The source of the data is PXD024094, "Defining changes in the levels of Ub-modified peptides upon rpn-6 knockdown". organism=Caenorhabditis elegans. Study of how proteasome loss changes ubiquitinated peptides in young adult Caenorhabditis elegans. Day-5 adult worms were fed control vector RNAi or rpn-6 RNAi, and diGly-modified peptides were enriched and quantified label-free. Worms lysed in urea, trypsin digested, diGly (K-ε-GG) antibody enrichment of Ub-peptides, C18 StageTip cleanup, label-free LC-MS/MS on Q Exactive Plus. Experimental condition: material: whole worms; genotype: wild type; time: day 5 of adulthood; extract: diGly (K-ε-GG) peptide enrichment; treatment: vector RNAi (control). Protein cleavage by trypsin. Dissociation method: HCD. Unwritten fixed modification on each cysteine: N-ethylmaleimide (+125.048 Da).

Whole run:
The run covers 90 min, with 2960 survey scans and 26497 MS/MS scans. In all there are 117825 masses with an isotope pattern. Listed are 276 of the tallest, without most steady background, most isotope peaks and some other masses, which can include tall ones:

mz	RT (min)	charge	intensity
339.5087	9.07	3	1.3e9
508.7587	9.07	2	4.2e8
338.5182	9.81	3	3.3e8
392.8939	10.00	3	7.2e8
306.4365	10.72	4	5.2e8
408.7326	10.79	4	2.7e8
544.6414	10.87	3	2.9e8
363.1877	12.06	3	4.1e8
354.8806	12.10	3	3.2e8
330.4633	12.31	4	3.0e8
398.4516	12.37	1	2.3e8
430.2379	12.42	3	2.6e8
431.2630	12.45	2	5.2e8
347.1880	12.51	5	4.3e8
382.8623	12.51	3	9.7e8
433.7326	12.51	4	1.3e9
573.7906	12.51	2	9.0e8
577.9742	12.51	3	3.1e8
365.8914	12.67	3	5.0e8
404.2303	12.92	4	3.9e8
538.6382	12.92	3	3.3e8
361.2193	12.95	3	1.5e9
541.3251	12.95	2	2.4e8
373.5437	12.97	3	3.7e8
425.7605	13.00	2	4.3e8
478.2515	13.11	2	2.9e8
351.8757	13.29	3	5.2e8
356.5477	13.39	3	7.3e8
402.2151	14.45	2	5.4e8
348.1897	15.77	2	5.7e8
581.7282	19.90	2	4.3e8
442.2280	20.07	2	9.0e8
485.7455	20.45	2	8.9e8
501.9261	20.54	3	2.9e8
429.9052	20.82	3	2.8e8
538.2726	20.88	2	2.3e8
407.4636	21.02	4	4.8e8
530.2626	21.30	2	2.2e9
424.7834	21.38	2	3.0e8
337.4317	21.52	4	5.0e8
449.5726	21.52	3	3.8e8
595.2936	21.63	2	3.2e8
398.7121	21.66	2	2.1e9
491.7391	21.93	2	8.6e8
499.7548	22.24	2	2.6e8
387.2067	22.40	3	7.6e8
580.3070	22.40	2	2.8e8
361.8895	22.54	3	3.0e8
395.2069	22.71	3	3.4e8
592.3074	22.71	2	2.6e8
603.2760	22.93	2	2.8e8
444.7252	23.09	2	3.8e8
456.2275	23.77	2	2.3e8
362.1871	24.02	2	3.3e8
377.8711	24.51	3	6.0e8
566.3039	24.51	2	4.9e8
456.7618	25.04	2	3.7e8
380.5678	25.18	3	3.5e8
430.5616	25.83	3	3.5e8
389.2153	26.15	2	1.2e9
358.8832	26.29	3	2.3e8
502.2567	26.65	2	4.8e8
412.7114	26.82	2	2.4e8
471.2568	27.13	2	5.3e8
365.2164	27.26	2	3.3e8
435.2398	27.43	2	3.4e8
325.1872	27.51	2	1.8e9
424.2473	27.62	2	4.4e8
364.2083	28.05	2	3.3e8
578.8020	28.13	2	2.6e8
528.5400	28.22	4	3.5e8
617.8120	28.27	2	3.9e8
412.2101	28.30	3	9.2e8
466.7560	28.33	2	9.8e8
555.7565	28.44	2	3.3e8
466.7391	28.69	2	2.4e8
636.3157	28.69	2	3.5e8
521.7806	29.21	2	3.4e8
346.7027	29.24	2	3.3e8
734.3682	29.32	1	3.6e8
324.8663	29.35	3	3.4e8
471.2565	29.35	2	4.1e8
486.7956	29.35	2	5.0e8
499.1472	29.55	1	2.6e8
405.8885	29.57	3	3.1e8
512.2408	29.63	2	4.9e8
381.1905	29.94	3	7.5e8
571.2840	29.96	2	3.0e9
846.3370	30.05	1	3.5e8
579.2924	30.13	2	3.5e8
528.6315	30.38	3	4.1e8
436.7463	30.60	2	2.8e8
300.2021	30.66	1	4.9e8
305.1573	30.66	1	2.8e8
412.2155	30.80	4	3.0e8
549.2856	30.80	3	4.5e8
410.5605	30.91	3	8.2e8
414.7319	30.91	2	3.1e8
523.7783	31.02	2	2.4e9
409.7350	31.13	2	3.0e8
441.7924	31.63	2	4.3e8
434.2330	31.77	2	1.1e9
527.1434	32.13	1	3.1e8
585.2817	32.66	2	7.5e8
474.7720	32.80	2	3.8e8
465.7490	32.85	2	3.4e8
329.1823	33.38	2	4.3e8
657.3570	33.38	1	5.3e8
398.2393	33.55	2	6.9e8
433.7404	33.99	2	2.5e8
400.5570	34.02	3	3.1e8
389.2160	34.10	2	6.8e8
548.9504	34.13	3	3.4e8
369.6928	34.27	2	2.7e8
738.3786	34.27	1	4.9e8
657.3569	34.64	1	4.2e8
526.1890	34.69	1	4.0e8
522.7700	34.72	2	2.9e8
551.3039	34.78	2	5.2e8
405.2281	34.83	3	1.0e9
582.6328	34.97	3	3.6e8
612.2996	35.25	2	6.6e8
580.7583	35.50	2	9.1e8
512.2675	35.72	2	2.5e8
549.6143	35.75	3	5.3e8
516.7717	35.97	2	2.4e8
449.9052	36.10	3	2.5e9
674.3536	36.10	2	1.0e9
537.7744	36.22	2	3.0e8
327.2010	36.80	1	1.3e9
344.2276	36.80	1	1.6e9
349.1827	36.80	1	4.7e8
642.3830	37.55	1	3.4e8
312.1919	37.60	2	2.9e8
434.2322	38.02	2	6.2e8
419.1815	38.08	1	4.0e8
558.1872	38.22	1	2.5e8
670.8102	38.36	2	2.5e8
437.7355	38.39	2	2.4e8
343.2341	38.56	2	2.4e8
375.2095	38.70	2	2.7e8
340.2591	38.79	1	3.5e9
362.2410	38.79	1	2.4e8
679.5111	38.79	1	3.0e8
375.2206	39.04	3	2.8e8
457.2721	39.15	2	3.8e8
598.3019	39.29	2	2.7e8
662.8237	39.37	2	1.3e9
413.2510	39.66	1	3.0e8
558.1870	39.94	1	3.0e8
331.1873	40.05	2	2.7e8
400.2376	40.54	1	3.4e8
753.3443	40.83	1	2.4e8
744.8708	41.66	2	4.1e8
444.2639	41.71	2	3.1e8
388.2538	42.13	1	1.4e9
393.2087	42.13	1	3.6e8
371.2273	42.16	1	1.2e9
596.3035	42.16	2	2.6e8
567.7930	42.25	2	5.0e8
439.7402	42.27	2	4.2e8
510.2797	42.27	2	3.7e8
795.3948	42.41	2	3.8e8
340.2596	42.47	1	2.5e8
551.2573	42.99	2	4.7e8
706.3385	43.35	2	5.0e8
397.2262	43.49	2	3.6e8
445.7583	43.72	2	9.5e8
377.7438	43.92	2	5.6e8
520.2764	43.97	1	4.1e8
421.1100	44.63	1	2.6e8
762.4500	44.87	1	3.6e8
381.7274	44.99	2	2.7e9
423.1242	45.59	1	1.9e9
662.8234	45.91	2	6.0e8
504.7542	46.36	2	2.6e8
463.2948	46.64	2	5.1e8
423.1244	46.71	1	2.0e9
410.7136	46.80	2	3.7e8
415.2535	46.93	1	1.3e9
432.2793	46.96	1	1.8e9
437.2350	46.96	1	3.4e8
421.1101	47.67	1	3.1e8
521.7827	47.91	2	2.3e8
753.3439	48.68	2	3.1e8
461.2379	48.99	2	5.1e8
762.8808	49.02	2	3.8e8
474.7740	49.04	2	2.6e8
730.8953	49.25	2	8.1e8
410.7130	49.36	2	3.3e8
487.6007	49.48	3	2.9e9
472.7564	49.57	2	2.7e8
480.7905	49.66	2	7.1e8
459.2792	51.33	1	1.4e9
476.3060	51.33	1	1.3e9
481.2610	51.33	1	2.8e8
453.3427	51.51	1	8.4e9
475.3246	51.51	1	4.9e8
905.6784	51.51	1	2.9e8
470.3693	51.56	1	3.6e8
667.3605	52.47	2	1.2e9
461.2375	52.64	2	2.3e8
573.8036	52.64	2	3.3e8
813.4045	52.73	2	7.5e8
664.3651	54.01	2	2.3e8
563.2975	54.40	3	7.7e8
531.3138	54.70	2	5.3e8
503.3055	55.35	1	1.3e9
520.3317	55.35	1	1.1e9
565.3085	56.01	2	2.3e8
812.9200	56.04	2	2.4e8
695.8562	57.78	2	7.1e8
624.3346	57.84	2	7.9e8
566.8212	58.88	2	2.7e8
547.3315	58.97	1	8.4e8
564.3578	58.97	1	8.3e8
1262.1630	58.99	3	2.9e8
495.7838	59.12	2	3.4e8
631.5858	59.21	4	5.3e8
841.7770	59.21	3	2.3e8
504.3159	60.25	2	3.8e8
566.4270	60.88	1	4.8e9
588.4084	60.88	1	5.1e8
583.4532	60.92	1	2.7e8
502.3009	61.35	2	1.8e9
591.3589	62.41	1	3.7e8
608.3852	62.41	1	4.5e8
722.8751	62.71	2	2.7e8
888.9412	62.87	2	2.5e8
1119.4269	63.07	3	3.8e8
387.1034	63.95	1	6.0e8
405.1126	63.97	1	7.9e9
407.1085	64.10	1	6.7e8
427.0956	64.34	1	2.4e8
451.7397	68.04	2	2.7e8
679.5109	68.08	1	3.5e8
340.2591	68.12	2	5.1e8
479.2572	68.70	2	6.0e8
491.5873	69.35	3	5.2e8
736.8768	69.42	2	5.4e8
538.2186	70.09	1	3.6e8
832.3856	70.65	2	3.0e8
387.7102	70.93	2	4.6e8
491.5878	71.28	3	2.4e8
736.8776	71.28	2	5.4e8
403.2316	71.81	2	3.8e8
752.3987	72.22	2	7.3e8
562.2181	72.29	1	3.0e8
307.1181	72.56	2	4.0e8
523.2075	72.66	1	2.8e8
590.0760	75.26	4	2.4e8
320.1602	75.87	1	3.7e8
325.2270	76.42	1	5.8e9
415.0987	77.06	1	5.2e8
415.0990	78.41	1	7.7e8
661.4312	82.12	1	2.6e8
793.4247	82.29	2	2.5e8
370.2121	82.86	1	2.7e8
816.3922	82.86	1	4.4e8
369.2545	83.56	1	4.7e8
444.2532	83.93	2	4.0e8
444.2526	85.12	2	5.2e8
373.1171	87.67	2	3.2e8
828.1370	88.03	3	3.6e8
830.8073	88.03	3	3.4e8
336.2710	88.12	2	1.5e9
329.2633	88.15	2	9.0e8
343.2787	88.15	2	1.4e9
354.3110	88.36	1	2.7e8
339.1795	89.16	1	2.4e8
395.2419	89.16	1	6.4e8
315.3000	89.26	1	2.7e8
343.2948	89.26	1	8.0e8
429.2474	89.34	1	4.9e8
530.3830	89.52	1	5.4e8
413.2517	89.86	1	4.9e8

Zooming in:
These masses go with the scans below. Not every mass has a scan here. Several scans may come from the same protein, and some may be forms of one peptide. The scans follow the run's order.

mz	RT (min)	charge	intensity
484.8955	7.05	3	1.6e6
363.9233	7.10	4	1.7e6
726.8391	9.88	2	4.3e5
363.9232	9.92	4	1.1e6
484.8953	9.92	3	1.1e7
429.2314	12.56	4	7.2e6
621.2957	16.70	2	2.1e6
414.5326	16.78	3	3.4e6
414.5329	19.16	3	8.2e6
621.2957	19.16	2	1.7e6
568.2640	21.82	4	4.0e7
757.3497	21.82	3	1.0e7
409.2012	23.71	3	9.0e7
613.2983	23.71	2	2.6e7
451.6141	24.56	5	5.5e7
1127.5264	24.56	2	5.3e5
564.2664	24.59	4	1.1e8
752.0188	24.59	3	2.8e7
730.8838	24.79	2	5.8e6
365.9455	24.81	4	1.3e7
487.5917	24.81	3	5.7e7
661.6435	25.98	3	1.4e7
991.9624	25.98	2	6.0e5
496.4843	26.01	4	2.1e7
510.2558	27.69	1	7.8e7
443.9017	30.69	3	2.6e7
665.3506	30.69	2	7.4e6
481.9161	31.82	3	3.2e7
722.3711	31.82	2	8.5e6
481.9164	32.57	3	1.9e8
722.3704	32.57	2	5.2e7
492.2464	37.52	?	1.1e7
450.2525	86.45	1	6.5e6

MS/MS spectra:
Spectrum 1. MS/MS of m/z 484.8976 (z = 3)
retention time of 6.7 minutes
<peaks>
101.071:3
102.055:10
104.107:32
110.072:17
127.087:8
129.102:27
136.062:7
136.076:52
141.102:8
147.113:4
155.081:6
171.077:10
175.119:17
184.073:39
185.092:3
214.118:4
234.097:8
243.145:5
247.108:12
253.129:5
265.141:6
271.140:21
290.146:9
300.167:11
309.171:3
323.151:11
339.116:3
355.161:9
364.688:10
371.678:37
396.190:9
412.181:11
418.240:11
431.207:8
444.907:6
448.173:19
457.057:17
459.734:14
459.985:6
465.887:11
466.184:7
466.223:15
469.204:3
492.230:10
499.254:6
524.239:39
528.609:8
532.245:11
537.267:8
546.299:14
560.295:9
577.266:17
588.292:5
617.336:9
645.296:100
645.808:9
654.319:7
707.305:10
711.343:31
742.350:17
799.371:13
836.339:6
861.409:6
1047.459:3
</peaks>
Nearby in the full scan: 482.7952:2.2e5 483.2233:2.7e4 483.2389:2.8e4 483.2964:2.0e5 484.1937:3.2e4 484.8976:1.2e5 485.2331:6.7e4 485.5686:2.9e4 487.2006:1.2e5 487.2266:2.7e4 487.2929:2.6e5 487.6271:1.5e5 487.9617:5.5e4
Candidate sequences:
* YK[GG]ADDEAQKDR (confidence 99%)
Peaks accounted for:
Q immonium: 101.071
E immonium: 102.055
Y immonium: 136.076
y1: 175.119
y4-17^2: 265.141
y2: 290.146
y5-18^2: 300.167
y5^2: 309.171
y6-18^2: 364.688
y3: 418.240
y7^2: 431.207
y9^2: 524.239
y4: 546.299
y5: 617.336
b5: 707.305
b6: 836.339
y7: 861.409
y9: 1047.459

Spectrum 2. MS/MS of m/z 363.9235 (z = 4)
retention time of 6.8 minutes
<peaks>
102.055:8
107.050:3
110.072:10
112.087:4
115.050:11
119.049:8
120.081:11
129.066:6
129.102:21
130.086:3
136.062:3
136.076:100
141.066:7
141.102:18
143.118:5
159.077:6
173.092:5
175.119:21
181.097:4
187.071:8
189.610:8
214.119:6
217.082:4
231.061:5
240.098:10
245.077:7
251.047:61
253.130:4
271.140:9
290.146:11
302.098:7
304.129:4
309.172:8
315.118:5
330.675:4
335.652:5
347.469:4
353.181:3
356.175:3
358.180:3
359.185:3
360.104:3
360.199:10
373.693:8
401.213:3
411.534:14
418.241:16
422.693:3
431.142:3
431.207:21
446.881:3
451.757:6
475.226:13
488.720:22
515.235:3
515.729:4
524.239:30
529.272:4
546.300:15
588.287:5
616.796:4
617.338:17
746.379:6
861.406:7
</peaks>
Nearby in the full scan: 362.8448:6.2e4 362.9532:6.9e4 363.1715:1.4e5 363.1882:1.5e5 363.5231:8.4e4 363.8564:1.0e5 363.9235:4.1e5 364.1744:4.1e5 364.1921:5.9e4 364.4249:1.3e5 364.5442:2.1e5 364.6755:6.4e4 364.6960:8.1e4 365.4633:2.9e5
Same neutral mass as scan 1, at another charge and at about the same time. The peaks in common include scan 1's y2, y3, y4, y5, y5^2, y7, y7^2 and y9^2.
Candidate sequences:
* YK[GG]ADDEAQKDR (confidence 99%)
Peaks accounted for:
E immonium: 102.055
R-17 immonium: 112.087
Y immonium: 136.076
AD-28 internal: 159.077
y1: 175.119
AD internal: 187.071
DE-28 internal: 217.082
DD internal: 231.061
DE internal: 245.077
y2: 290.146
ADD internal: 302.098
y5^2: 309.172
DDE internal: 360.104
y6^2: 373.693
y3-17: 401.213
y3: 418.241
y7-17^2: 422.693
ADDE internal: 431.142
y7^2: 431.207
y8^2: 488.720
y9-18^2: 515.235
y9-17^2: 515.729
y9^2: 524.239
y4-17: 529.272
y4: 546.300
y5: 617.338
y6: 746.379
y7: 861.406

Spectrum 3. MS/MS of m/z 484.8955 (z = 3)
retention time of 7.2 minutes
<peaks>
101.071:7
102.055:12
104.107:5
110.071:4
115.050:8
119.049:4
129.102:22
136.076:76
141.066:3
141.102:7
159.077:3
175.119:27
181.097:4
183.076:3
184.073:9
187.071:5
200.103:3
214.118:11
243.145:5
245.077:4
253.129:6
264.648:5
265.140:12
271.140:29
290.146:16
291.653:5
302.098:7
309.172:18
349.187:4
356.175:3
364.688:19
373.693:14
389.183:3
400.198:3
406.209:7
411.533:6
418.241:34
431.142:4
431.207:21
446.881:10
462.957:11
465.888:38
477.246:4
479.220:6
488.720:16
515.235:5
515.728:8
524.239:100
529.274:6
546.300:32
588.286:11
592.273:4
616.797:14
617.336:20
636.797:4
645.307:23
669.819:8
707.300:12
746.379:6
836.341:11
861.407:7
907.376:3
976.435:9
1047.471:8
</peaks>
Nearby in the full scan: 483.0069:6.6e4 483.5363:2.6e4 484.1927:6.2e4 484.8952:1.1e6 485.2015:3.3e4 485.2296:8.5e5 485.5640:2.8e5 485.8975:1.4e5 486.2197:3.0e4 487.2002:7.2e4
Same neutral mass as scan 2, in a different charge state and at about the same time. Shared peaks include scan 2's y5, y5^2, y6, y6^2, y7, y7^2, y8^2 and y9^2.
Candidate sequences:
* YK[GG]ADDEAQKDR (confidence 99%)
Peaks accounted for:
Q immonium: 101.071
E immonium: 102.055
Y immonium: 136.076
AD-28 internal: 159.077
y1: 175.119
AD internal: 187.071
AQ internal: 200.103
DE internal: 245.077
y4-18^2: 264.648
y4-17^2: 265.140
y2: 290.146
ADD internal: 302.098
y5^2: 309.172
y6-18^2: 364.688
y6^2: 373.693
b2-17: 389.183
b2: 406.209
y3: 418.241
ADDE internal: 431.142
y7^2: 431.207
b3: 477.246
p-17^3: 479.220
y8^2: 488.720
y9-18^2: 515.235
y9-17^2: 515.728
y9^2: 524.239
y4-17: 529.274
y4: 546.300
b4: 592.273
y5: 617.336
y10-17^2: 636.797
y10^2: 645.307
b5: 707.300
y6: 746.379
b6: 836.341
y7: 861.407
b7: 907.376
y8: 976.435
y9: 1047.471

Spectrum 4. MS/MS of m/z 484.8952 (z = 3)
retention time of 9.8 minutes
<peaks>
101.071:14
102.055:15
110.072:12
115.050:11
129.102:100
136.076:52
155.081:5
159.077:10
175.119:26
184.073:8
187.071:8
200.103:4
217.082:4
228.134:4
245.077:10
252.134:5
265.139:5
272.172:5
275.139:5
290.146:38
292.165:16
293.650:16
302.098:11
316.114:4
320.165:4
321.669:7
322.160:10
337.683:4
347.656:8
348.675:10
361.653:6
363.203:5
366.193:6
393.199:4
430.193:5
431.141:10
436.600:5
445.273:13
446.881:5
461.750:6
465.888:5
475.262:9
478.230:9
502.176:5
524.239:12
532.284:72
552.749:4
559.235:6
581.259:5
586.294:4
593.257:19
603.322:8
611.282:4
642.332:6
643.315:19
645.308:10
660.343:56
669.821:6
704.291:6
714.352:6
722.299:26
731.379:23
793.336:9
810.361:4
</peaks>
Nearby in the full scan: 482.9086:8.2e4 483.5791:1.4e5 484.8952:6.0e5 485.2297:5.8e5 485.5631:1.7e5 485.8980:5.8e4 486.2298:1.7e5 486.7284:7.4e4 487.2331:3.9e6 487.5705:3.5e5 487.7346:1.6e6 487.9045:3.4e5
Same precursor as scan 3, but 3 min later. A modification may sit on another residue here, which would move the fragments between the two sites. The peaks in common include that scan's y1, y2 and y10^2.
Candidate sequences:
* YKADDEAQK[GG]DR (confidence 99%)
Peaks accounted for:
Q immonium: 101.071
E immonium: 102.055
Y immonium: 136.076
AD-28 internal: 159.077
y1: 175.119
AD internal: 187.071
AQ internal: 200.103
DE-28 internal: 217.082
DE internal: 245.077
b2-17: 275.139
y2: 290.146
b2: 292.165
ADD internal: 302.098
DEA internal: 316.114
y4-18^2: 321.669
y4-17^2: 322.160
b6^2: 361.653
b3: 363.203
y5^2: 366.193
KADD internal: 430.193
ADDE internal: 431.141
b4: 478.230
y3: 532.284
y9^2: 581.259
b5: 593.257
y4-18: 642.332
y4-17: 643.315
y10^2: 645.308
y4: 660.343
b6-18: 704.291
y5-17: 714.352
b6: 722.299
y5: 731.379
b7: 793.336

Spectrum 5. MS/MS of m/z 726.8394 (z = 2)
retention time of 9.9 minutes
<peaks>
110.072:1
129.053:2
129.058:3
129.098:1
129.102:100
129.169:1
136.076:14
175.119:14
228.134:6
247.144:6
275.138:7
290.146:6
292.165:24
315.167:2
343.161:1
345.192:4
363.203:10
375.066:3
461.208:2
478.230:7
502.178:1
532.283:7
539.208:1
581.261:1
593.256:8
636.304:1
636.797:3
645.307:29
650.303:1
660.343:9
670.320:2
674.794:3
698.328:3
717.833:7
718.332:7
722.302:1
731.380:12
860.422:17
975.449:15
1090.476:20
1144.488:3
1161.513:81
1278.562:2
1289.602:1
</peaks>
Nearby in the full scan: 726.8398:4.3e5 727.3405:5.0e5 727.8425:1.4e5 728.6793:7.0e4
The same neutral mass as scan 3, at another charge, but 3 min later. A modification may sit on another residue here, which would move the fragments between the two sites. Recurring here: that scan's y1, y2 and y10^2.
Candidate sequences:
* YKADDEAQK[GG]DR (confidence 99%)
Peaks accounted for:
Y immonium: 136.076
y1: 175.119
b2-17: 275.138
y2: 290.146
b2: 292.165
KAD internal: 315.167
b3-18: 345.192
b3: 363.203
b4: 478.230
y3: 532.283
y9^2: 581.261
b5: 593.256
y10-18^2: 636.304
y10-17^2: 636.797
y10^2: 645.307
y4: 660.343
p-18^2: 717.833
p-17^2: 718.332
b6: 722.302
y5: 731.380
y6: 860.422
y7: 975.449
y8: 1090.476
y9-17: 1144.488
y9: 1161.513
b10: 1278.562
y10: 1289.602

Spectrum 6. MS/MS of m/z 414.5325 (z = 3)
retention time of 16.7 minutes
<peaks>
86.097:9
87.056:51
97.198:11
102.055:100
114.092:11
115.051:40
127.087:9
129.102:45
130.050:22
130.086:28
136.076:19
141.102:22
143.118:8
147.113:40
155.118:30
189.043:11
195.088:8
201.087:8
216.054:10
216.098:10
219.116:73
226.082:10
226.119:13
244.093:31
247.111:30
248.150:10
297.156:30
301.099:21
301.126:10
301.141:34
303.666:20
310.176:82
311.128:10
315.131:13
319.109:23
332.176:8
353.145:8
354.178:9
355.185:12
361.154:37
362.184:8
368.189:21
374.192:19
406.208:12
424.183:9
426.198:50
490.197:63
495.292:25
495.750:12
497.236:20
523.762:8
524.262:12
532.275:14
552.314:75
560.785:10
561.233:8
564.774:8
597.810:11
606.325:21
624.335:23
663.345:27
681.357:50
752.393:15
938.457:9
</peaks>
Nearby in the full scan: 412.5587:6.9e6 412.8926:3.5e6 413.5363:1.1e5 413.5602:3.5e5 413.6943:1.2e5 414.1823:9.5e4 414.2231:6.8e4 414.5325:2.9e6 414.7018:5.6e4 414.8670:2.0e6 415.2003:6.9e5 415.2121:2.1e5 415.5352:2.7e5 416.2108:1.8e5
Candidate sequences:
* M[Oxidation]VNEAEK[GG]YK (confidence 99%)
Peaks accounted for:
N immonium: 87.056
E immonium: 102.055
y1-18: 129.102
y1-17: 130.086
Y immonium: 136.076
y1: 147.113
a2: 219.116
b2: 247.111
b3-64: 297.156
y2: 310.176
NEA internal: 315.131
y4-18^2: 332.176
b3: 361.154
y5-17^2: 368.189
b4-64: 426.198
b4: 490.197
b5-64: 497.236
y3: 552.314
b5: 561.233
y4-18: 663.345
y4: 681.357
y5: 752.393

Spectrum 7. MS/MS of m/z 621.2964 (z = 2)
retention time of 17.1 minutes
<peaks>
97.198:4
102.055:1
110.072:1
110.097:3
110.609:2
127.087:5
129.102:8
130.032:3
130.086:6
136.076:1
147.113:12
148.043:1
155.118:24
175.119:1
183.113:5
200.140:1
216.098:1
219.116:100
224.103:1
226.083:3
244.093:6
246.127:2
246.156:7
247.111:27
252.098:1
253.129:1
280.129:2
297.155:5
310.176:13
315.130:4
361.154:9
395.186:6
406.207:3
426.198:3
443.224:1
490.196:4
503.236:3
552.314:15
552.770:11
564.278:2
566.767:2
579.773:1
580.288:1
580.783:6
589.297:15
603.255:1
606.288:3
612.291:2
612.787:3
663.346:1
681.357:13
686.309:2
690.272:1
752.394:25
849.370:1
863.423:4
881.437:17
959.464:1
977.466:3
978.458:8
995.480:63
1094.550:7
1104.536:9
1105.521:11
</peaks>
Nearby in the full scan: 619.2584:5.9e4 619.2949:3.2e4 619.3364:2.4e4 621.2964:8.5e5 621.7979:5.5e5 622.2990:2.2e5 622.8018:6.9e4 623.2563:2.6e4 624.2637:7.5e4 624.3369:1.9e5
The same neutral mass as scan 6, in a different charge state and at about the same time. Recurring here: that scan's b2, b3, b4, y1, y2, y3, y4 and y5.
Candidate sequences:
* M[Oxidation]VNEAEK[GG]YK (confidence 99%)
Peaks accounted for:
E immonium: 102.055
y1-18: 129.102
y1-17: 130.086
Y immonium: 136.076
y1: 147.113
b2-64: 183.113
NE-28 internal: 216.098
a2: 219.116
NE-18 internal: 226.083
NE internal: 244.093
b2: 247.111
b3-64: 297.155
y2: 310.176
NEA internal: 315.130
b3: 361.154
K[GG]Y internal: 406.207
b4-64: 426.198
AEK[GG] internal: 443.224
b4: 490.196
y3: 552.314
p-64^2: 589.297
AEK[GG]Y internal: 606.288
p-18^2: 612.291
p-17^2: 612.787
y4-18: 663.346
y4: 681.357
b6: 690.272
y5: 752.394
y6-18: 863.423
y6: 881.437
y7-18: 977.466
y7-17: 978.458
y7: 995.480
y8: 1094.550

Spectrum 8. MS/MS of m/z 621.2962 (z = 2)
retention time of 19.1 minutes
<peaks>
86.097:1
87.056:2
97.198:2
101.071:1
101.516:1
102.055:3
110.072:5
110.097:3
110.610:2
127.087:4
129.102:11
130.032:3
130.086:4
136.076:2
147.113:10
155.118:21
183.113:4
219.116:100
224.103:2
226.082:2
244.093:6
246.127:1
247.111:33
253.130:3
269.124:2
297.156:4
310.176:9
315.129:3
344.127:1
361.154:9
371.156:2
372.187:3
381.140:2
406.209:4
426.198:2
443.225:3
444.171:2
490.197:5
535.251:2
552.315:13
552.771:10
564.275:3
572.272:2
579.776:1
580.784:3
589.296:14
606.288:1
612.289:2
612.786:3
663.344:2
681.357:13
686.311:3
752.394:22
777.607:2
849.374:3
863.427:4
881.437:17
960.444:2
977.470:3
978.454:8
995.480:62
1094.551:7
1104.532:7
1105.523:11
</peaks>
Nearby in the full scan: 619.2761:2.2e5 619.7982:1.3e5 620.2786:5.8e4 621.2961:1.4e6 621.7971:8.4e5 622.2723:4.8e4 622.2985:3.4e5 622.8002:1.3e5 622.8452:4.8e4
The same precursor as scan 7, but 2 min later. Recurring here: that scan's y1, y2, y3, y4, y5, y6, y7 and y8.
Candidate sequences:
* M[Oxidation]VNEAEK[GG]YK (confidence 99%)
Peaks accounted for:
N immonium: 87.056
E immonium: 102.055
y1-18: 129.102
y1-17: 130.086
Y immonium: 136.076
y1: 147.113
b2-64: 183.113
a2: 219.116
NE-18 internal: 226.082
NE internal: 244.093
b2: 247.111
b3-64: 297.156
y2: 310.176
NEA internal: 315.129
b3-17: 344.127
b3: 361.154
EK[GG] internal: 372.187
K[GG]Y internal: 406.209
b4-64: 426.198
AEK[GG] internal: 443.225
NEAE internal: 444.171
b4: 490.197
EK[GG]Y internal: 535.251
y3: 552.315
EAEK[GG] internal: 572.272
p-64^2: 589.296
AEK[GG]Y internal: 606.288
p-18^2: 612.289
p-17^2: 612.786
y4-18: 663.344
y4: 681.357
y5: 752.394
y6-18: 863.427
y6: 881.437
y7-18: 977.470
y7-17: 978.454
y7: 995.480
y8: 1094.551

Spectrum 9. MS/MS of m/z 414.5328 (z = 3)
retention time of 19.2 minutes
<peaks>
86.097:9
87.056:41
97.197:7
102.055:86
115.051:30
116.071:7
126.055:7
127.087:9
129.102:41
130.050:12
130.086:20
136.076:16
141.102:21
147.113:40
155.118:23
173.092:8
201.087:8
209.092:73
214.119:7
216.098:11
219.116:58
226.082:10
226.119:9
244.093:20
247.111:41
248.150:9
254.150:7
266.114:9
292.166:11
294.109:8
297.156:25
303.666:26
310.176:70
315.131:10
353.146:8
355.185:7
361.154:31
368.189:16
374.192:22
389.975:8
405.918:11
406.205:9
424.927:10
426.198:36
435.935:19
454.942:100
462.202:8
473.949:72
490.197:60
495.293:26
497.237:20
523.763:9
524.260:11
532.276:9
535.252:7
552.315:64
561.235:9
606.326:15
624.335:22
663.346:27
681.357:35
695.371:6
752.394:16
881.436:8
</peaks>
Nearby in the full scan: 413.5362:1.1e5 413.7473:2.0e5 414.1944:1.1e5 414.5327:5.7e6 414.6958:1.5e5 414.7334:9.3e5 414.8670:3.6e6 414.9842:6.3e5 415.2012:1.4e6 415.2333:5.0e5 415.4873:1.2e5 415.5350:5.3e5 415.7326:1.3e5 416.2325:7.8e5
Same precursor as scan 6, but 3 min later. Shared peaks include that scan's b3, b4, b5, y1, y2, y3, y4 and y5.
Candidate sequences:
* M[Oxidation]VNEAEK[GG]YK (confidence 99%)
Peaks accounted for:
N immonium: 87.056
E immonium: 102.055
y1-18: 129.102
y1-17: 130.086
Y immonium: 136.076
y1: 147.113
a2: 219.116
b2: 247.111
y2-18: 292.166
b3-64: 297.156
y2: 310.176
NEA internal: 315.131
b3: 361.154
y5-17^2: 368.189
b4-64: 426.198
a4: 462.202
b4: 490.197
b5-64: 497.237
EK[GG]Y internal: 535.252
y3: 552.315
b5: 561.235
y4-18: 663.346
y4: 681.357
y5: 752.394
y6: 881.436

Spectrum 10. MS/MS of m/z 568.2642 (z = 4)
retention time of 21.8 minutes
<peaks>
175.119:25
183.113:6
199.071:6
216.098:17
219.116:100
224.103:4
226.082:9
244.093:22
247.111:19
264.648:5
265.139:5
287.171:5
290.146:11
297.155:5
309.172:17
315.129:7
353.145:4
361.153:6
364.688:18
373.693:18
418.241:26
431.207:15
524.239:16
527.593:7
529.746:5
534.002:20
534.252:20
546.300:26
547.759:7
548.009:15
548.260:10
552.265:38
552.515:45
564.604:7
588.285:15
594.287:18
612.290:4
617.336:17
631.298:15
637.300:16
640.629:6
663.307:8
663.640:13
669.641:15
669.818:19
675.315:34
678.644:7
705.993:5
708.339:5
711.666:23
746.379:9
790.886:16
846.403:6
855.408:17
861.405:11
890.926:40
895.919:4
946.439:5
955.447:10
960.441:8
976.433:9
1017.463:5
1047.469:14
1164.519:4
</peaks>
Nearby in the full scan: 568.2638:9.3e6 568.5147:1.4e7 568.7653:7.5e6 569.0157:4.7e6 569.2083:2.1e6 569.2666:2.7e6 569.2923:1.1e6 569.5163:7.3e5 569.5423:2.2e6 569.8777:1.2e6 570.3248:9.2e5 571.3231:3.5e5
Against scan 1, the neutral mass is about 817.36 Da heavier. Shared peaks include that scan's y3, y4, y5, y5^2, y7, y7^2, y9 and y9^2.
Candidate sequences:
* M[Oxidation]VNEAEK[GG]YKADDEAQKDR (confidence 99%)
Peaks accounted for:
y1: 175.119
b2-64: 183.113
NE-28 internal: 216.098
a2: 219.116
NE-18 internal: 226.082
NE internal: 244.093
b2: 247.111
y4-18^2: 264.648
y4-17^2: 265.139
y2: 290.146
b3-64: 297.155
y5^2: 309.172
NEA internal: 315.129
b3: 361.153
y6-18^2: 364.688
y6^2: 373.693
y3: 418.241
y7^2: 431.207
y9^2: 524.239
y12^3: 527.593
y4: 546.300
p-64^4: 552.265
p-64^4 isotope: 552.515
y10^2: 588.285
y14^3: 594.287
b9^2: 612.290
y5: 617.336
y15^3: 637.300
y11^2: 669.818
y16^3: 675.315
y17^3: 708.339
y6: 746.379
y12^2: 790.886
y13-18^2: 846.403
y13^2: 855.408
y7: 861.405
y14^2: 890.926
y15-18^2: 946.439
y15^2: 955.447
y8: 976.433
y9: 1047.469

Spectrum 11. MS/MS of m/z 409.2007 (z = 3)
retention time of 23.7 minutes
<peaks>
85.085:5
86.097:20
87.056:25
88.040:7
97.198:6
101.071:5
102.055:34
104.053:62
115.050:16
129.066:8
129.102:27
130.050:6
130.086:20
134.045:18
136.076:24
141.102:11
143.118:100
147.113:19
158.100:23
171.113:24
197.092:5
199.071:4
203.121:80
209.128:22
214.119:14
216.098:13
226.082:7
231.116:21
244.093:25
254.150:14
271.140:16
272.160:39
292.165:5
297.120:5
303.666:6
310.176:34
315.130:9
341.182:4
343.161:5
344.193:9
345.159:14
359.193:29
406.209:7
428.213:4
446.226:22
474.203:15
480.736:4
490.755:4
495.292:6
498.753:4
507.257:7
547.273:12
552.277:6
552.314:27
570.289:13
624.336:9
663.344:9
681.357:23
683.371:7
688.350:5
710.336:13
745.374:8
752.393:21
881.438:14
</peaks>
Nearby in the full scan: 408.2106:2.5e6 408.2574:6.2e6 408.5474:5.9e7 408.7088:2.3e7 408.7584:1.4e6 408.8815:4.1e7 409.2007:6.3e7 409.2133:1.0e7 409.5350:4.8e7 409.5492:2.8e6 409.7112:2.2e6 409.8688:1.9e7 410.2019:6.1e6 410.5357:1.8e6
Compared with scan 6, the neutral mass is about 16.00 Da lighter. The peaks in common include that scan's y1, y2, y3, y4 and y5. Shifted by that mass: that scan's b2 to 231.116, b3 to 345.159, b4 to 474.203.
Candidate sequences:
* MVNEAEK[GG]YK (confidence 99%)
Peaks accounted for:
N immonium: 87.056
E immonium: 102.055
M immonium: 104.053
y1-18: 129.102
y1-17: 130.086
Y immonium: 136.076
y1: 147.113
a2: 203.121
b2: 231.116
y2-18: 292.165
NEA-18 internal: 297.120
y2: 310.176
NEA internal: 315.130
y4^2: 341.182
VNE internal: 343.161
b3: 345.159
b4: 474.203
y3: 552.314
y4-18: 663.344
y4: 681.357
y5: 752.393
y6: 881.438

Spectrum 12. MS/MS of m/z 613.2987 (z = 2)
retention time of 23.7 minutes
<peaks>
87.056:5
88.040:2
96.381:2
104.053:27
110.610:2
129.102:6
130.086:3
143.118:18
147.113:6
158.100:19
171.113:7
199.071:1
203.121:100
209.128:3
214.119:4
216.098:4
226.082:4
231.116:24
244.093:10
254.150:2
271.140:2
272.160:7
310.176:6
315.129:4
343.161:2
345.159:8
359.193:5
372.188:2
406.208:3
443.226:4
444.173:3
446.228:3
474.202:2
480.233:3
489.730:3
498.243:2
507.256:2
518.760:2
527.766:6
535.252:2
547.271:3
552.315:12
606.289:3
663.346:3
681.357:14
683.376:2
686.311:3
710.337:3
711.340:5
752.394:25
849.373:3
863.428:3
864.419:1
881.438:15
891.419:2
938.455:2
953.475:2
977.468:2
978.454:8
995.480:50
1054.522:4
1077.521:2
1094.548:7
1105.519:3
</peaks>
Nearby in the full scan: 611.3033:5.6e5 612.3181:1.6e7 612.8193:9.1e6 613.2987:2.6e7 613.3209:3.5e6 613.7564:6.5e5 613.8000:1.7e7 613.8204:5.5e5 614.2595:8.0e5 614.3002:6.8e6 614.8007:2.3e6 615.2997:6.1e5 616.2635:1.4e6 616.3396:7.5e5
The same neutral mass as scan 11, at another charge and at about the same time. The peaks in common include scan 11's b3, b4, y1, y2, y3, y4, y5 and y6.
Candidate sequences:
* MVNEAEK[GG]YK (confidence 99%)
Peaks accounted for:
N immonium: 87.056
M immonium: 104.053
y1-18: 129.102
y1-17: 130.086
y1: 147.113
a2: 203.121
VN internal: 214.119
NE-28 internal: 216.098
NE-18 internal: 226.082
b2: 231.116
NE internal: 244.093
y2: 310.176
NEA internal: 315.129
VNE internal: 343.161
b3: 345.159
EK[GG] internal: 372.188
K[GG]Y internal: 406.208
AEK[GG] internal: 443.226
NEAE internal: 444.173
b4: 474.202
y7-17^2: 489.730
y7^2: 498.243
EK[GG]Y internal: 535.252
y3: 552.315
AEK[GG]Y internal: 606.289
y4-18: 663.346
y4: 681.357
y5: 752.394
y6-18: 863.428
y6-17: 864.419
y6: 881.438
y7-18: 977.468
y7-17: 978.454
y7: 995.480
y8-17: 1077.521
y8: 1094.548

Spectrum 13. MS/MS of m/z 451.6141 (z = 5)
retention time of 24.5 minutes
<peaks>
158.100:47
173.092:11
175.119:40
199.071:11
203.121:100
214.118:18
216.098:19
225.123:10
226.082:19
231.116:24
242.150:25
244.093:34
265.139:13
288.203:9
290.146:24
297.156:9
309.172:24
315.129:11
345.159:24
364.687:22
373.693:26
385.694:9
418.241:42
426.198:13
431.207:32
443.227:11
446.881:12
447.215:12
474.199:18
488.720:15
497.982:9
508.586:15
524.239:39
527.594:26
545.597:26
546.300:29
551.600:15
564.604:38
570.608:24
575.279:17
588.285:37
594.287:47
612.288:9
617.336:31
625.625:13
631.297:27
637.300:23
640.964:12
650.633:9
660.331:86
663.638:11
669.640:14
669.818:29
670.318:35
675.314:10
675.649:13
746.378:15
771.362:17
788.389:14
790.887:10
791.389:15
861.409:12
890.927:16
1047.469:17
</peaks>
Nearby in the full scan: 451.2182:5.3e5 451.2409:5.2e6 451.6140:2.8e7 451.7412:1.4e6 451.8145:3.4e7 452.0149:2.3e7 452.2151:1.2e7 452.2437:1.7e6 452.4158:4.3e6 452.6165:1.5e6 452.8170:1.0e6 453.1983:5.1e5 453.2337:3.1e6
Against scan 10, this peptide measures about 15.99 Da lighter. The peaks in common include that scan's y10^2, y11^2, y12^2, y12^3, y14^2, y14^3, y15^3 and y16^3. Shifted by that mass: scan 10's b2 to 231.116, b3 to 345.159.
Candidate sequences:
* MVNEAEK[GG]YKADDEAQKDR (confidence 99%)
Peaks accounted for:
y1: 175.119
a2: 203.121
VN internal: 214.118
NE-28 internal: 216.098
NE-18 internal: 226.082
b2: 231.116
NE internal: 244.093
y4-17^2: 265.139
y2: 290.146
y5^2: 309.172
NEA internal: 315.129
b3: 345.159
y6-18^2: 364.687
y6^2: 373.693
y3: 418.241
y7^2: 431.207
AEK[GG] internal: 443.227
y11^3: 446.881
y11^3 isotope: 447.215
b4: 474.199
y8^2: 488.720
y9^2: 524.239
y12^3: 527.594
y4: 546.300
y13^3: 570.608
y10^2: 588.285
y14^3: 594.287
y5: 617.336
b10-17^2: 631.297
y15^3: 637.300
y11^2: 669.818
y11^2 isotope: 670.318
y16^3: 675.314
y16^3 isotope: 675.649
y6: 746.378
y12^2: 790.887
y12^2 isotope: 791.389
y7: 861.409
y14^2: 890.927
y9: 1047.469

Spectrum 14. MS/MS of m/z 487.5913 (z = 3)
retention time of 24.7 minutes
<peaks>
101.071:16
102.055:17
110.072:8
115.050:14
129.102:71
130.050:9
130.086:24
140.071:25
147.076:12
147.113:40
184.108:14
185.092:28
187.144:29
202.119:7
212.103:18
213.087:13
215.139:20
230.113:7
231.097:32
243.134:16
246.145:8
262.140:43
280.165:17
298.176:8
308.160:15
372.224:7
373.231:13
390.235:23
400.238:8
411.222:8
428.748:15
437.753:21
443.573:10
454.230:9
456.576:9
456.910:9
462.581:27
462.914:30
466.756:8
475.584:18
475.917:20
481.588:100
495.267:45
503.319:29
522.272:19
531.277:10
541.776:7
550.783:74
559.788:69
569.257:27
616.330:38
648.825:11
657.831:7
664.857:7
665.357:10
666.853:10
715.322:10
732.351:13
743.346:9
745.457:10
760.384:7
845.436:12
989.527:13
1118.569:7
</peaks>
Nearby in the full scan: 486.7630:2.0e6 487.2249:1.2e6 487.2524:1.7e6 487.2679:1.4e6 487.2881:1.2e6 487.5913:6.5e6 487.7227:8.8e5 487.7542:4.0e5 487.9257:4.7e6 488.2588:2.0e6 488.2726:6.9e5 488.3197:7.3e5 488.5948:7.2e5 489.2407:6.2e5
Candidate sequences:
* QTIEDEK[GG]LKDK (confidence 99%)
Peaks accounted for:
a1: 101.071
E immonium: 102.055
y1-18: 129.102
y1-17: 130.086
y1: 147.113
TI-28 internal: 187.144
a2: 202.119
b2-18: 212.103
b2-17: 213.087
TI internal: 215.139
b2: 230.113
IE internal: 243.134
y2: 262.140
y3-18: 372.224
y5^2: 373.231
y3: 390.235
y9^3: 411.222
y6-18^2: 428.748
y6^2: 437.753
b4-18: 454.230
p-18^3: 481.588
y7^2: 495.267
y4: 503.319
y8-18^2: 550.783
y8^2: 559.788
b5-18: 569.257
y9^2: 616.330
b10-18^2: 648.825
b10^2: 657.831
y10^2: 666.853
y5: 745.457
y7: 989.527
y8: 1118.569

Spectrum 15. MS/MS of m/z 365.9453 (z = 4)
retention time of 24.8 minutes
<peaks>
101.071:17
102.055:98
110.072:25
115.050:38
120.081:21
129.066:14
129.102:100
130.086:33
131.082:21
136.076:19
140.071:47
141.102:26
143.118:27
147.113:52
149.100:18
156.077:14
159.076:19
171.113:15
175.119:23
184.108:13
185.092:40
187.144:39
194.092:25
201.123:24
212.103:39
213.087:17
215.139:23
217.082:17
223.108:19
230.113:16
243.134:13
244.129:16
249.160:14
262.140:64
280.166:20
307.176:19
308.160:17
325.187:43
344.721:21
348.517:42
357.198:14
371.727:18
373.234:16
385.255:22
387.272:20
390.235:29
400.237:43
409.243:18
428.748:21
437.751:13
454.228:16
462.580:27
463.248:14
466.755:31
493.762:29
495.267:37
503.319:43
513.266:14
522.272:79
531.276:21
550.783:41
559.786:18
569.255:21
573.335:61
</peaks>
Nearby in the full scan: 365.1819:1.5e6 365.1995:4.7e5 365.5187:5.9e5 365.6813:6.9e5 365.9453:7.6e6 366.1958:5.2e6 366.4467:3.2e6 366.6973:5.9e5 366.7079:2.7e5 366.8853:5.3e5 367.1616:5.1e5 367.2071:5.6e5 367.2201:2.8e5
The same neutral mass as scan 14, at another charge and at about the same time. Recurring here: scan 14's y1, y2, y3, y4, y5^2, y6^2, y7^2 and y8^2.
Candidate sequences:
* QTIEDEK[GG]LKDK (confidence 99%)
Peaks accounted for:
a1: 101.071
E immonium: 102.055
y1-18: 129.102
y1-17: 130.086
y1: 147.113
b2-18: 212.103
b2-17: 213.087
b2: 230.113
y2-18: 244.129
y5^3: 249.160
y2: 262.140
b3-18: 325.187
y5^2: 373.234
y3: 390.235
y6-18^2: 428.748
y6^2: 437.751
b4-18: 454.228
y7^2: 495.267
y4: 503.319
y8-18^2: 550.783
y8^2: 559.786
b5-18: 569.255

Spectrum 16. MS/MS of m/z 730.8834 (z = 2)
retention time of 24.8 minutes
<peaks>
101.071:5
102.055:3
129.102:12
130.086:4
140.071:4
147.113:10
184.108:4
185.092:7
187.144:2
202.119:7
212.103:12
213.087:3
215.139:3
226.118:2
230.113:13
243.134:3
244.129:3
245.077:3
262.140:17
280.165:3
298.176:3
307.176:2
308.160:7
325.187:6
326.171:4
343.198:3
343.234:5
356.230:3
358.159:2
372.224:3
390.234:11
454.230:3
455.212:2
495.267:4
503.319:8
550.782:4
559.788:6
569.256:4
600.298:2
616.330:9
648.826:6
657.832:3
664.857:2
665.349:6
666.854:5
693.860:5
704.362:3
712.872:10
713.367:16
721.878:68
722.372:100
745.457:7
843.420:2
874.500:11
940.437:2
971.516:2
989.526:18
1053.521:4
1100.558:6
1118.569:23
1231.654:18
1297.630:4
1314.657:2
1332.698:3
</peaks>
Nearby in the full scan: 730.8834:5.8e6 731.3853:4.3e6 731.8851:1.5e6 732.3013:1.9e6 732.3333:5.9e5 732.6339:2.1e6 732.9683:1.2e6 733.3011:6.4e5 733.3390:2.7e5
Same neutral mass as scan 15, at another charge and at about the same time. The peaks in common include scan 15's b2, y1, y2, y3, y4, y7^2 and y8^2.
Candidate sequences:
* QTIEDEK[GG]LKDK (confidence 99%)
Peaks accounted for:
a1: 101.071
E immonium: 102.055
y1-18: 129.102
y1-17: 130.086
y1: 147.113
TI-28 internal: 187.144
a2: 202.119
b2-18: 212.103
b2-17: 213.087
TI internal: 215.139
b2: 230.113
IE internal: 243.134
y2-18: 244.129
ED internal: 245.077
y2: 262.140
b3-18: 325.187
b3-17: 326.171
b3: 343.198
K[GG]L internal: 356.230
IED internal: 358.159
y3-18: 372.224
y3: 390.234
b4-18: 454.230
b4-17: 455.212
y7^2: 495.267
y4: 503.319
y8-18^2: 550.782
y8^2: 559.788
b5-18: 569.256
DEK[GG]L internal: 600.298
y9^2: 616.330
b10-18^2: 648.826
b10^2: 657.832
y10^2: 666.854
p-18^2: 721.878
p-17^2: 722.372
y5: 745.457
y6: 874.500
b7-18: 940.437
y7-18: 971.516
y7: 989.526
b8-18: 1053.521
y8-18: 1100.558
y8: 1118.569
y9: 1231.654
b10-17: 1297.630
b10: 1314.657
y10: 1332.698

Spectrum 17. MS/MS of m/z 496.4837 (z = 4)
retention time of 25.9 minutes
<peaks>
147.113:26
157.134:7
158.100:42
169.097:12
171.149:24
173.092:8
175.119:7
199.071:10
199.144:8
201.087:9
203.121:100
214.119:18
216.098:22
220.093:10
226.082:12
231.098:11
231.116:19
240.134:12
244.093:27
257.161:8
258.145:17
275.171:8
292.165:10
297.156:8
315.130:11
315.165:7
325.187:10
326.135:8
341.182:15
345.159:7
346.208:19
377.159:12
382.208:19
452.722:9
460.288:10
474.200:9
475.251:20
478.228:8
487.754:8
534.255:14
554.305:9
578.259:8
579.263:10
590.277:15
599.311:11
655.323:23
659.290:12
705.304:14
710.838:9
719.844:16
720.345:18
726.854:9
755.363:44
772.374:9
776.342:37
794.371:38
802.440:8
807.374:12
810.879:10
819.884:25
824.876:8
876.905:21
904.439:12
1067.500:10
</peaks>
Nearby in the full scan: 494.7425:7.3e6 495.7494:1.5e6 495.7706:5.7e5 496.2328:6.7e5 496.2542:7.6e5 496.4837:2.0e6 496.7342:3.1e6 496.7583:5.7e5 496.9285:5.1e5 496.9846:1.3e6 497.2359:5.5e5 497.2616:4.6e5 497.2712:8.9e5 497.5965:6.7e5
Against scan 13, this peptide measures about 271.13 Da lighter. Shared peaks include that scan's b2, b3 and b4. Moved by the same mass: that scan's y3 to 147.113 (y1 here), y4 to 275.171 (y2 here), y5 to 346.208 (y3 here), y6 to 475.251 (y4 here), y7 to 590.277 (y5 here).
Candidate sequences:
* MVNEAEK[GG]YKADDEAQK (confidence 99%)
Peaks accounted for:
y1: 147.113
EA-28 internal: 173.092
EA internal: 201.087
a2: 203.121
VN internal: 214.119
NE-28 internal: 216.098
NE-18 internal: 226.082
b2: 231.116
NE internal: 244.093
y2-18: 257.161
y2-17: 258.145
y2: 275.171
YK internal: 292.165
NEA internal: 315.130
KAD internal: 315.165
b3: 345.159
y3: 346.208
y8^2: 452.722
b4: 474.200
y4: 475.251
YKAD internal: 478.228
y9^2: 534.255
y5: 590.277
y10^2: 655.323
y6: 705.304
y11-18^2: 710.838
y11^2: 719.844
y11^2 isotope: 720.345
y12^2: 755.363
y7: 776.342
y13-18^2: 810.879
y13^2: 819.884
y14^2: 876.905
y8: 904.439
y9: 1067.500

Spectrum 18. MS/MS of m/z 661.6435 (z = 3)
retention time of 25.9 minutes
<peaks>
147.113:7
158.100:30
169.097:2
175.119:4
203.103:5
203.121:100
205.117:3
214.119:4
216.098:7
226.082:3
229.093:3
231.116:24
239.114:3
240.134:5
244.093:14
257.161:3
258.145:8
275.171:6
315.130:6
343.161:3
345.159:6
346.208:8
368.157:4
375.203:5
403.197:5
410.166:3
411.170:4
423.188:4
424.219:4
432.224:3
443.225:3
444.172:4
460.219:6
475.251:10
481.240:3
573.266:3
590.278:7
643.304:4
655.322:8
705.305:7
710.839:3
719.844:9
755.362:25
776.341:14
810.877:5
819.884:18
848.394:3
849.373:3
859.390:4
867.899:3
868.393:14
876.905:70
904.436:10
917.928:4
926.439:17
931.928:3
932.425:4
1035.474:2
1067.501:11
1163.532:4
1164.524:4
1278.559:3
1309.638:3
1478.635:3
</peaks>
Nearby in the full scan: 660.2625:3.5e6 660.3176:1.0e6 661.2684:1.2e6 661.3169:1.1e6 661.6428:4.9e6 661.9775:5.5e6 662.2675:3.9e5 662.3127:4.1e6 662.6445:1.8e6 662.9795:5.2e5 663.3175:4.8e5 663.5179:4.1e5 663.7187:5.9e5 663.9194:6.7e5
The same neutral mass as scan 17, in a different charge state and at about the same time. Recurring here: that scan's y7, y8, y9, y10^2, y11^2, y12^2, y13^2 and y14^2.
Candidate sequences:
* MVNEAEK[GG]YKADDEAQK (confidence 99%)
Peaks accounted for:
y1: 147.113
a2: 203.121
VN internal: 214.119
NE-28 internal: 216.098
NE-18 internal: 226.082
b2: 231.116
NE internal: 244.093
y2-18: 257.161
y2-17: 258.145
y2: 275.171
NEA internal: 315.130
VNE internal: 343.161
b3: 345.159
y3: 346.208
AEK[GG] internal: 443.225
NEAE internal: 444.172
y4: 475.251
y5: 590.278
y10^2: 655.322
y6: 705.305
y11-18^2: 710.839
y11^2: 719.844
y12^2: 755.362
y7: 776.341
y13-18^2: 810.877
y13^2: 819.884
y14-18^2: 867.899
y14-17^2: 868.393
y14^2: 876.905
y8: 904.436
y15-17^2: 917.928
y15^2: 926.439
y9: 1067.501
y10: 1309.638

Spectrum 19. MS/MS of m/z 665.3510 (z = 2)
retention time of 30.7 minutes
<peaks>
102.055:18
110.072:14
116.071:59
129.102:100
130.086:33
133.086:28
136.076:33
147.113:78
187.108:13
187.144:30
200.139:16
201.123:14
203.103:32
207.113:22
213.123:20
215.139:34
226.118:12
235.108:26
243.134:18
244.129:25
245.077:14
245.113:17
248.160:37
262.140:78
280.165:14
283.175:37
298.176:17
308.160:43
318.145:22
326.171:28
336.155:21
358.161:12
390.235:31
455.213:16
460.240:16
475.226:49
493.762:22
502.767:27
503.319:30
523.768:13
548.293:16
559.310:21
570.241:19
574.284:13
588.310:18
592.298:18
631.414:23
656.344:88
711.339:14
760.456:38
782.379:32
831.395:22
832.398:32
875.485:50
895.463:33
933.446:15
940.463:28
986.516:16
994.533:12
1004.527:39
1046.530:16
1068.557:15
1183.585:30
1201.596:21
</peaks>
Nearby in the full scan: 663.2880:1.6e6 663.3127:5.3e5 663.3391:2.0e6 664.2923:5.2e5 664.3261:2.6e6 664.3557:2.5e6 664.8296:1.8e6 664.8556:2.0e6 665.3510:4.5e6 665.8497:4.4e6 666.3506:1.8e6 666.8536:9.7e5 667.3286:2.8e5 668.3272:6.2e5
Relative to scan 14, the neutral mass is about 131.06 Da lighter. Shared peaks include scan 14's y1, y2, y3 and y4. Shifted by that mass, divided by the ion's charge: scan 14's b10^2 to 592.298.
Candidate sequences:
* [Gln->pyro-Glu]-QTIEDEKLKDK (confidence 99%)
Peaks accounted for:
E immonium: 102.055
y1-18: 129.102
y1-17: 130.086
y1: 147.113
TI-28 internal: 187.144
TI internal: 215.139
IE internal: 243.134
y2-18: 244.129
ED internal: 245.077
y2-17: 245.113
y2: 262.140
a3: 298.176
b3-18: 308.160
b3: 326.171
IED internal: 358.161
y3: 390.235
b4: 455.213
y8-18^2: 493.762
y8^2: 502.767
y4: 503.319
y9^2: 559.310
b5: 570.241
b10^2: 592.298
y5: 631.414
p-18^2: 656.344
y6: 760.456
y7: 875.485
b8: 940.463
y8-18: 986.516
y8: 1004.527
b9: 1068.557
b10: 1183.585

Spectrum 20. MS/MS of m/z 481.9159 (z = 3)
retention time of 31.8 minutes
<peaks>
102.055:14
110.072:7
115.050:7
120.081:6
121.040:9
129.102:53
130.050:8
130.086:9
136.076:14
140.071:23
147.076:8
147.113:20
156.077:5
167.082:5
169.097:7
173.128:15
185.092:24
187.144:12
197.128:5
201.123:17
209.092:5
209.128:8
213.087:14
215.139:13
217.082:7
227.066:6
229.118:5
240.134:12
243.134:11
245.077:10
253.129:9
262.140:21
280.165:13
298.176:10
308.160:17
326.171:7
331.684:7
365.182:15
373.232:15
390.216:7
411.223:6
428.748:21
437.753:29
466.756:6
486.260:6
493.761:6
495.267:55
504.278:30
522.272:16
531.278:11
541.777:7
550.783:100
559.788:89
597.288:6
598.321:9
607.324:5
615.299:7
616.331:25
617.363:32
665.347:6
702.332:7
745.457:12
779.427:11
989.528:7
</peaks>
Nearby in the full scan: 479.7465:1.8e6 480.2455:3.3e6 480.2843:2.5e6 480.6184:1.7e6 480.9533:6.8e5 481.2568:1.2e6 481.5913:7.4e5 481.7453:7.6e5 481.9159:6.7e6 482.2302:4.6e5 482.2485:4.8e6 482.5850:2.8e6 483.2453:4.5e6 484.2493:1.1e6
Relative to scan 14, this peptide measures about 17.03 Da lighter. Shared peaks include that scan's y5, y5^2, y6^2, y7, y7^2, y8^2, y9^2 and y9^3. Shifted by that mass: scan 14's b2 to 213.087.
Candidate sequences:
* [Gln->pyro-Glu]-QTIEDEKLK[GG]DK (confidence 99%)
Peaks accounted for:
E immonium: 102.055
y1-18: 129.102
y1-17: 130.086
y1: 147.113
a2: 185.092
TI-28 internal: 187.144
TI-18 internal: 197.128
b2: 213.087
TI internal: 215.139
ED-28 internal: 217.082
ED-18 internal: 227.066
IE internal: 243.134
ED internal: 245.077
y2: 262.140
a3: 298.176
b3-18: 308.160
b3: 326.171
y5^2: 373.232
y9^3: 411.223
y6-18^2: 428.748
y6^2: 437.753
y7^2: 495.267
y3: 504.278
y8-18^2: 550.783
y8^2: 559.788
y9-18^2: 607.324
y9^2: 616.331
y4: 617.363
y5: 745.457
y7: 989.528

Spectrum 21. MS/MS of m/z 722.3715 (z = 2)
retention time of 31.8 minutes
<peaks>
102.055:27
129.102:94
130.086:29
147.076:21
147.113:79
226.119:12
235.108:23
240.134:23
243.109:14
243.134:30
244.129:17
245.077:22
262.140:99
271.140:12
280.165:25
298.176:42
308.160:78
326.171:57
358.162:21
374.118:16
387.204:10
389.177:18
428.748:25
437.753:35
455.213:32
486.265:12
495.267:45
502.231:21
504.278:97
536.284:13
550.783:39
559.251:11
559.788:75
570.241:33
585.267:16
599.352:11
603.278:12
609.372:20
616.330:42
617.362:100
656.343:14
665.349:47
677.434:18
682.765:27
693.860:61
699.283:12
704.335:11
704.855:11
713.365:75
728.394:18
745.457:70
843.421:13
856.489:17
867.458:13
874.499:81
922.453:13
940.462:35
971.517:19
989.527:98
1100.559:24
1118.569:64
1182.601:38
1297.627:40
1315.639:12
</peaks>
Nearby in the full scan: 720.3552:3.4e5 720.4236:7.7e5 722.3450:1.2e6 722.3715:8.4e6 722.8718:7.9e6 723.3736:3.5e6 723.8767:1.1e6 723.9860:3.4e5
Same neutral mass as scan 20, in a different charge state and at about the same time. Shared peaks include scan 20's y3, y4, y5, y6^2, y7, y7^2, y8^2 and y9^2.
Candidate sequences:
* [Gln->pyro-Glu]-QTIEDEKLK[GG]DK (confidence 99%)
Peaks accounted for:
E immonium: 102.055
y1-18: 129.102
y1-17: 130.086
y1: 147.113
IE internal: 243.134
y2-18: 244.129
ED internal: 245.077
y2: 262.140
a3: 298.176
b3-18: 308.160
b3: 326.171
IED internal: 358.162
EDE internal: 374.118
y6-18^2: 428.748
y6^2: 437.753
b4: 455.213
y3-18: 486.265
y7^2: 495.267
y3: 504.278
y8-18^2: 550.783
y8^2: 559.788
b5: 570.241
y4-18: 599.352
y9^2: 616.330
y4: 617.362
b6: 699.283
p-18^2: 713.365
y5: 745.457
y6-18: 856.489
y6: 874.499
b8-18: 922.453
b8: 940.462
y7-18: 971.517
y7: 989.527
y8-18: 1100.559
y8: 1118.569
b9: 1182.601
b10: 1297.627

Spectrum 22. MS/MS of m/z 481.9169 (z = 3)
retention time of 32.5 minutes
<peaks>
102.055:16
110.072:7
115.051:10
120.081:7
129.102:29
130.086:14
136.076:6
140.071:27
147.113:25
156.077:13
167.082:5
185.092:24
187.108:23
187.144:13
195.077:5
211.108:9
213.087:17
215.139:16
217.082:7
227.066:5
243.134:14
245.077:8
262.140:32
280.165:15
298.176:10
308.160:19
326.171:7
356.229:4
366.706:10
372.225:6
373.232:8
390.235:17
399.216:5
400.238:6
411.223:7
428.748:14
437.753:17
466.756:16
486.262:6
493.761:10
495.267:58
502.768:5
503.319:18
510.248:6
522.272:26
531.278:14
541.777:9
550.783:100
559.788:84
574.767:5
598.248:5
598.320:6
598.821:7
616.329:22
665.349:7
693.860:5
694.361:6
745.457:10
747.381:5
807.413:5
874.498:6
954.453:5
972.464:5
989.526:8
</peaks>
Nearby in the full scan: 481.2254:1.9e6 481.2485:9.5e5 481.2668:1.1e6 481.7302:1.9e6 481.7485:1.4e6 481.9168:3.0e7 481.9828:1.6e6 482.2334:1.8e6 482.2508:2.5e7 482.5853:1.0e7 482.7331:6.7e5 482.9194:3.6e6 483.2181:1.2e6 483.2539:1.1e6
Same neutral mass as scan 21, at another charge. A modification may sit on another residue here, which would move the fragments between the two sites. The peaks in common include that scan's y2, y5, y6, y6^2, y7, y7^2, y8^2 and y9^2.
Candidate sequences:
* [Gln->pyro-Glu]-QTIEDEK[GG]LKDK (confidence 99%)
Peaks accounted for:
E immonium: 102.055
y1-18: 129.102
y1-17: 130.086
y1: 147.113
a2: 185.092
y3-17^2: 187.108
TI-28 internal: 187.144
b2-18: 195.077
b2: 213.087
TI internal: 215.139
ED-28 internal: 217.082
ED-18 internal: 227.066
IE internal: 243.134
ED internal: 245.077
y2: 262.140
a3: 298.176
b3-18: 308.160
b3: 326.171
K[GG]L internal: 356.229
y3-18: 372.225
y5^2: 373.232
y3: 390.235
y9^3: 411.223
y6-18^2: 428.748
y6^2: 437.753
y7-18^2: 486.262
y7^2: 495.267
y4: 503.319
y8-18^2: 550.783
y8^2: 559.788
y9^2: 616.329
y5: 745.457
y6: 874.498
y7: 989.526

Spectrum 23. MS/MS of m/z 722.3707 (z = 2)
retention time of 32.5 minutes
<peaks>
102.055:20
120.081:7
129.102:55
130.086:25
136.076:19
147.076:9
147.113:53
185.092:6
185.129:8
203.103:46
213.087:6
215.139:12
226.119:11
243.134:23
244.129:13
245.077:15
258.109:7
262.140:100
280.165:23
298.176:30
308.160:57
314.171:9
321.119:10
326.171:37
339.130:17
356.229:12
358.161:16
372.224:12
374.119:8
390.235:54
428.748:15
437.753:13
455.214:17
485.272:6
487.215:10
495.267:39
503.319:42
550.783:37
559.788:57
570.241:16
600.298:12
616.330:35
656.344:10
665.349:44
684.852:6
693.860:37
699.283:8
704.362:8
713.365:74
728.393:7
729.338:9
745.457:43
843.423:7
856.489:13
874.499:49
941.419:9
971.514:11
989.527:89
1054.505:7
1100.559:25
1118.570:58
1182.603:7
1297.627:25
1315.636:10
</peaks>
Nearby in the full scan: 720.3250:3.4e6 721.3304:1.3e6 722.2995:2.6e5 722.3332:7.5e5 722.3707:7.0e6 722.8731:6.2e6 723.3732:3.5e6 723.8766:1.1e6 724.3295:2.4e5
Same neutral mass as scan 20, in a different charge state. A modification may sit on another residue here, which would move the fragments between the two sites. The peaks in common include scan 20's y1, y2, y5, y6^2, y7, y7^2, y8^2 and y9^2.
Candidate sequences:
* [Gln->pyro-Glu]-QTIEDEK[GG]LKDK (confidence 99%)
Peaks accounted for:
E immonium: 102.055
y1-18: 129.102
y1-17: 130.086
y1: 147.113
a2: 185.092
b2: 213.087
TI internal: 215.139
IE internal: 243.134
y2-18: 244.129
ED internal: 245.077
y2: 262.140
a3: 298.176
b3-18: 308.160
b3: 326.171
K[GG]L internal: 356.229
IED internal: 358.161
y3-18: 372.224
EDE internal: 374.119
y3: 390.235
y6-18^2: 428.748
y6^2: 437.753
b4: 455.214
EK[GG]L internal: 485.272
DEK[GG] internal: 487.215
y7^2: 495.267
y4: 503.319
y8-18^2: 550.783
y8^2: 559.788
b5: 570.241
DEK[GG]L internal: 600.298
y9^2: 616.330
b6: 699.283
p-18^2: 713.365
y5: 745.457
y6-18: 856.489
y6: 874.499
b7: 941.419
y7-18: 971.514
y7: 989.527
b8: 1054.505
y8-18: 1100.559
y8: 1118.570
b9: 1182.603
b10: 1297.627

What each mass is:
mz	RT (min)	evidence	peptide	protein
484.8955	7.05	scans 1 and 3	YK[GG]ADDEAQKDR	hsp-1
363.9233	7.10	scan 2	YK[GG]ADDEAQKDR	hsp-1
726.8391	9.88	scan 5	YKADDEAQK[GG]DR	hsp-1
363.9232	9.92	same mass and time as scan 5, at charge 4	YKADDEAQK[GG]DR	hsp-1
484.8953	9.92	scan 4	YKADDEAQK[GG]DR	hsp-1
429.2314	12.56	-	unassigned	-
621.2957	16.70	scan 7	M[Oxidation]VNEAEK[GG]YK	hsp-1
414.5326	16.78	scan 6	M[Oxidation]VNEAEK[GG]YK	hsp-1
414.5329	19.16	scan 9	M[Oxidation]VNEAEK[GG]YK	hsp-1
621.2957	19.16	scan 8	M[Oxidation]VNEAEK[GG]YK	hsp-1
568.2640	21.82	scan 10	M[Oxidation]VNEAEK[GG]YKADDEAQKDR	hsp-1
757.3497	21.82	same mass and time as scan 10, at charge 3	M[Oxidation]VNEAEK[GG]YKADDEAQKDR	hsp-1
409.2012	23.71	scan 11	MVNEAEK[GG]YK	hsp-1
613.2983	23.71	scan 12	MVNEAEK[GG]YK	hsp-1
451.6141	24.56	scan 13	MVNEAEK[GG]YKADDEAQKDR	hsp-1
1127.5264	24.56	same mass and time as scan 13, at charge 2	MVNEAEK[GG]YKADDEAQKDR	hsp-1
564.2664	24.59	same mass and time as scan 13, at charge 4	MVNEAEK[GG]YKADDEAQKDR	hsp-1
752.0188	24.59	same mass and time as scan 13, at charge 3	MVNEAEK[GG]YKADDEAQKDR	hsp-1
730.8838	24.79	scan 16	QTIEDEK[GG]LKDK	hsp-1
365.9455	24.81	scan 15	QTIEDEK[GG]LKDK	hsp-1
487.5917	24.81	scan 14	QTIEDEK[GG]LKDK	hsp-1
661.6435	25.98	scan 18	MVNEAEK[GG]YKADDEAQK	hsp-1
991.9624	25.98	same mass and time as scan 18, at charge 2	MVNEAEK[GG]YKADDEAQK	hsp-1
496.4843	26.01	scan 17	MVNEAEK[GG]YKADDEAQK	hsp-1
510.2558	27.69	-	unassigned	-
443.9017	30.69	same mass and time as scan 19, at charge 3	[Gln->pyro-Glu]-QTIEDEKLKDK	hsp-1
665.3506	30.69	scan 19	[Gln->pyro-Glu]-QTIEDEKLKDK	hsp-1
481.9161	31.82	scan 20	[Gln->pyro-Glu]-QTIEDEKLK[GG]DK	hsp-1
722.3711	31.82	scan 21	[Gln->pyro-Glu]-QTIEDEKLK[GG]DK	hsp-1
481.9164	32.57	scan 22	[Gln->pyro-Glu]-QTIEDEK[GG]LKDK	hsp-1
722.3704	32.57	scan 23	[Gln->pyro-Glu]-QTIEDEK[GG]LKDK	hsp-1
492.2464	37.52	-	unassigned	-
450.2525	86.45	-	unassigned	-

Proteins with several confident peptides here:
- Scans 1, 2, 3, 4, 5, 6, 7, 8, 9, 10, 11, 12, 13, 14, 15, 16, 17, 18, 19, 20, 21, 22 and 23: 5 peptides of Heat shock protein hsp-1 (hsp-1, P09446). These scans cover residues 519-536 and 552-562 of its 640 residues.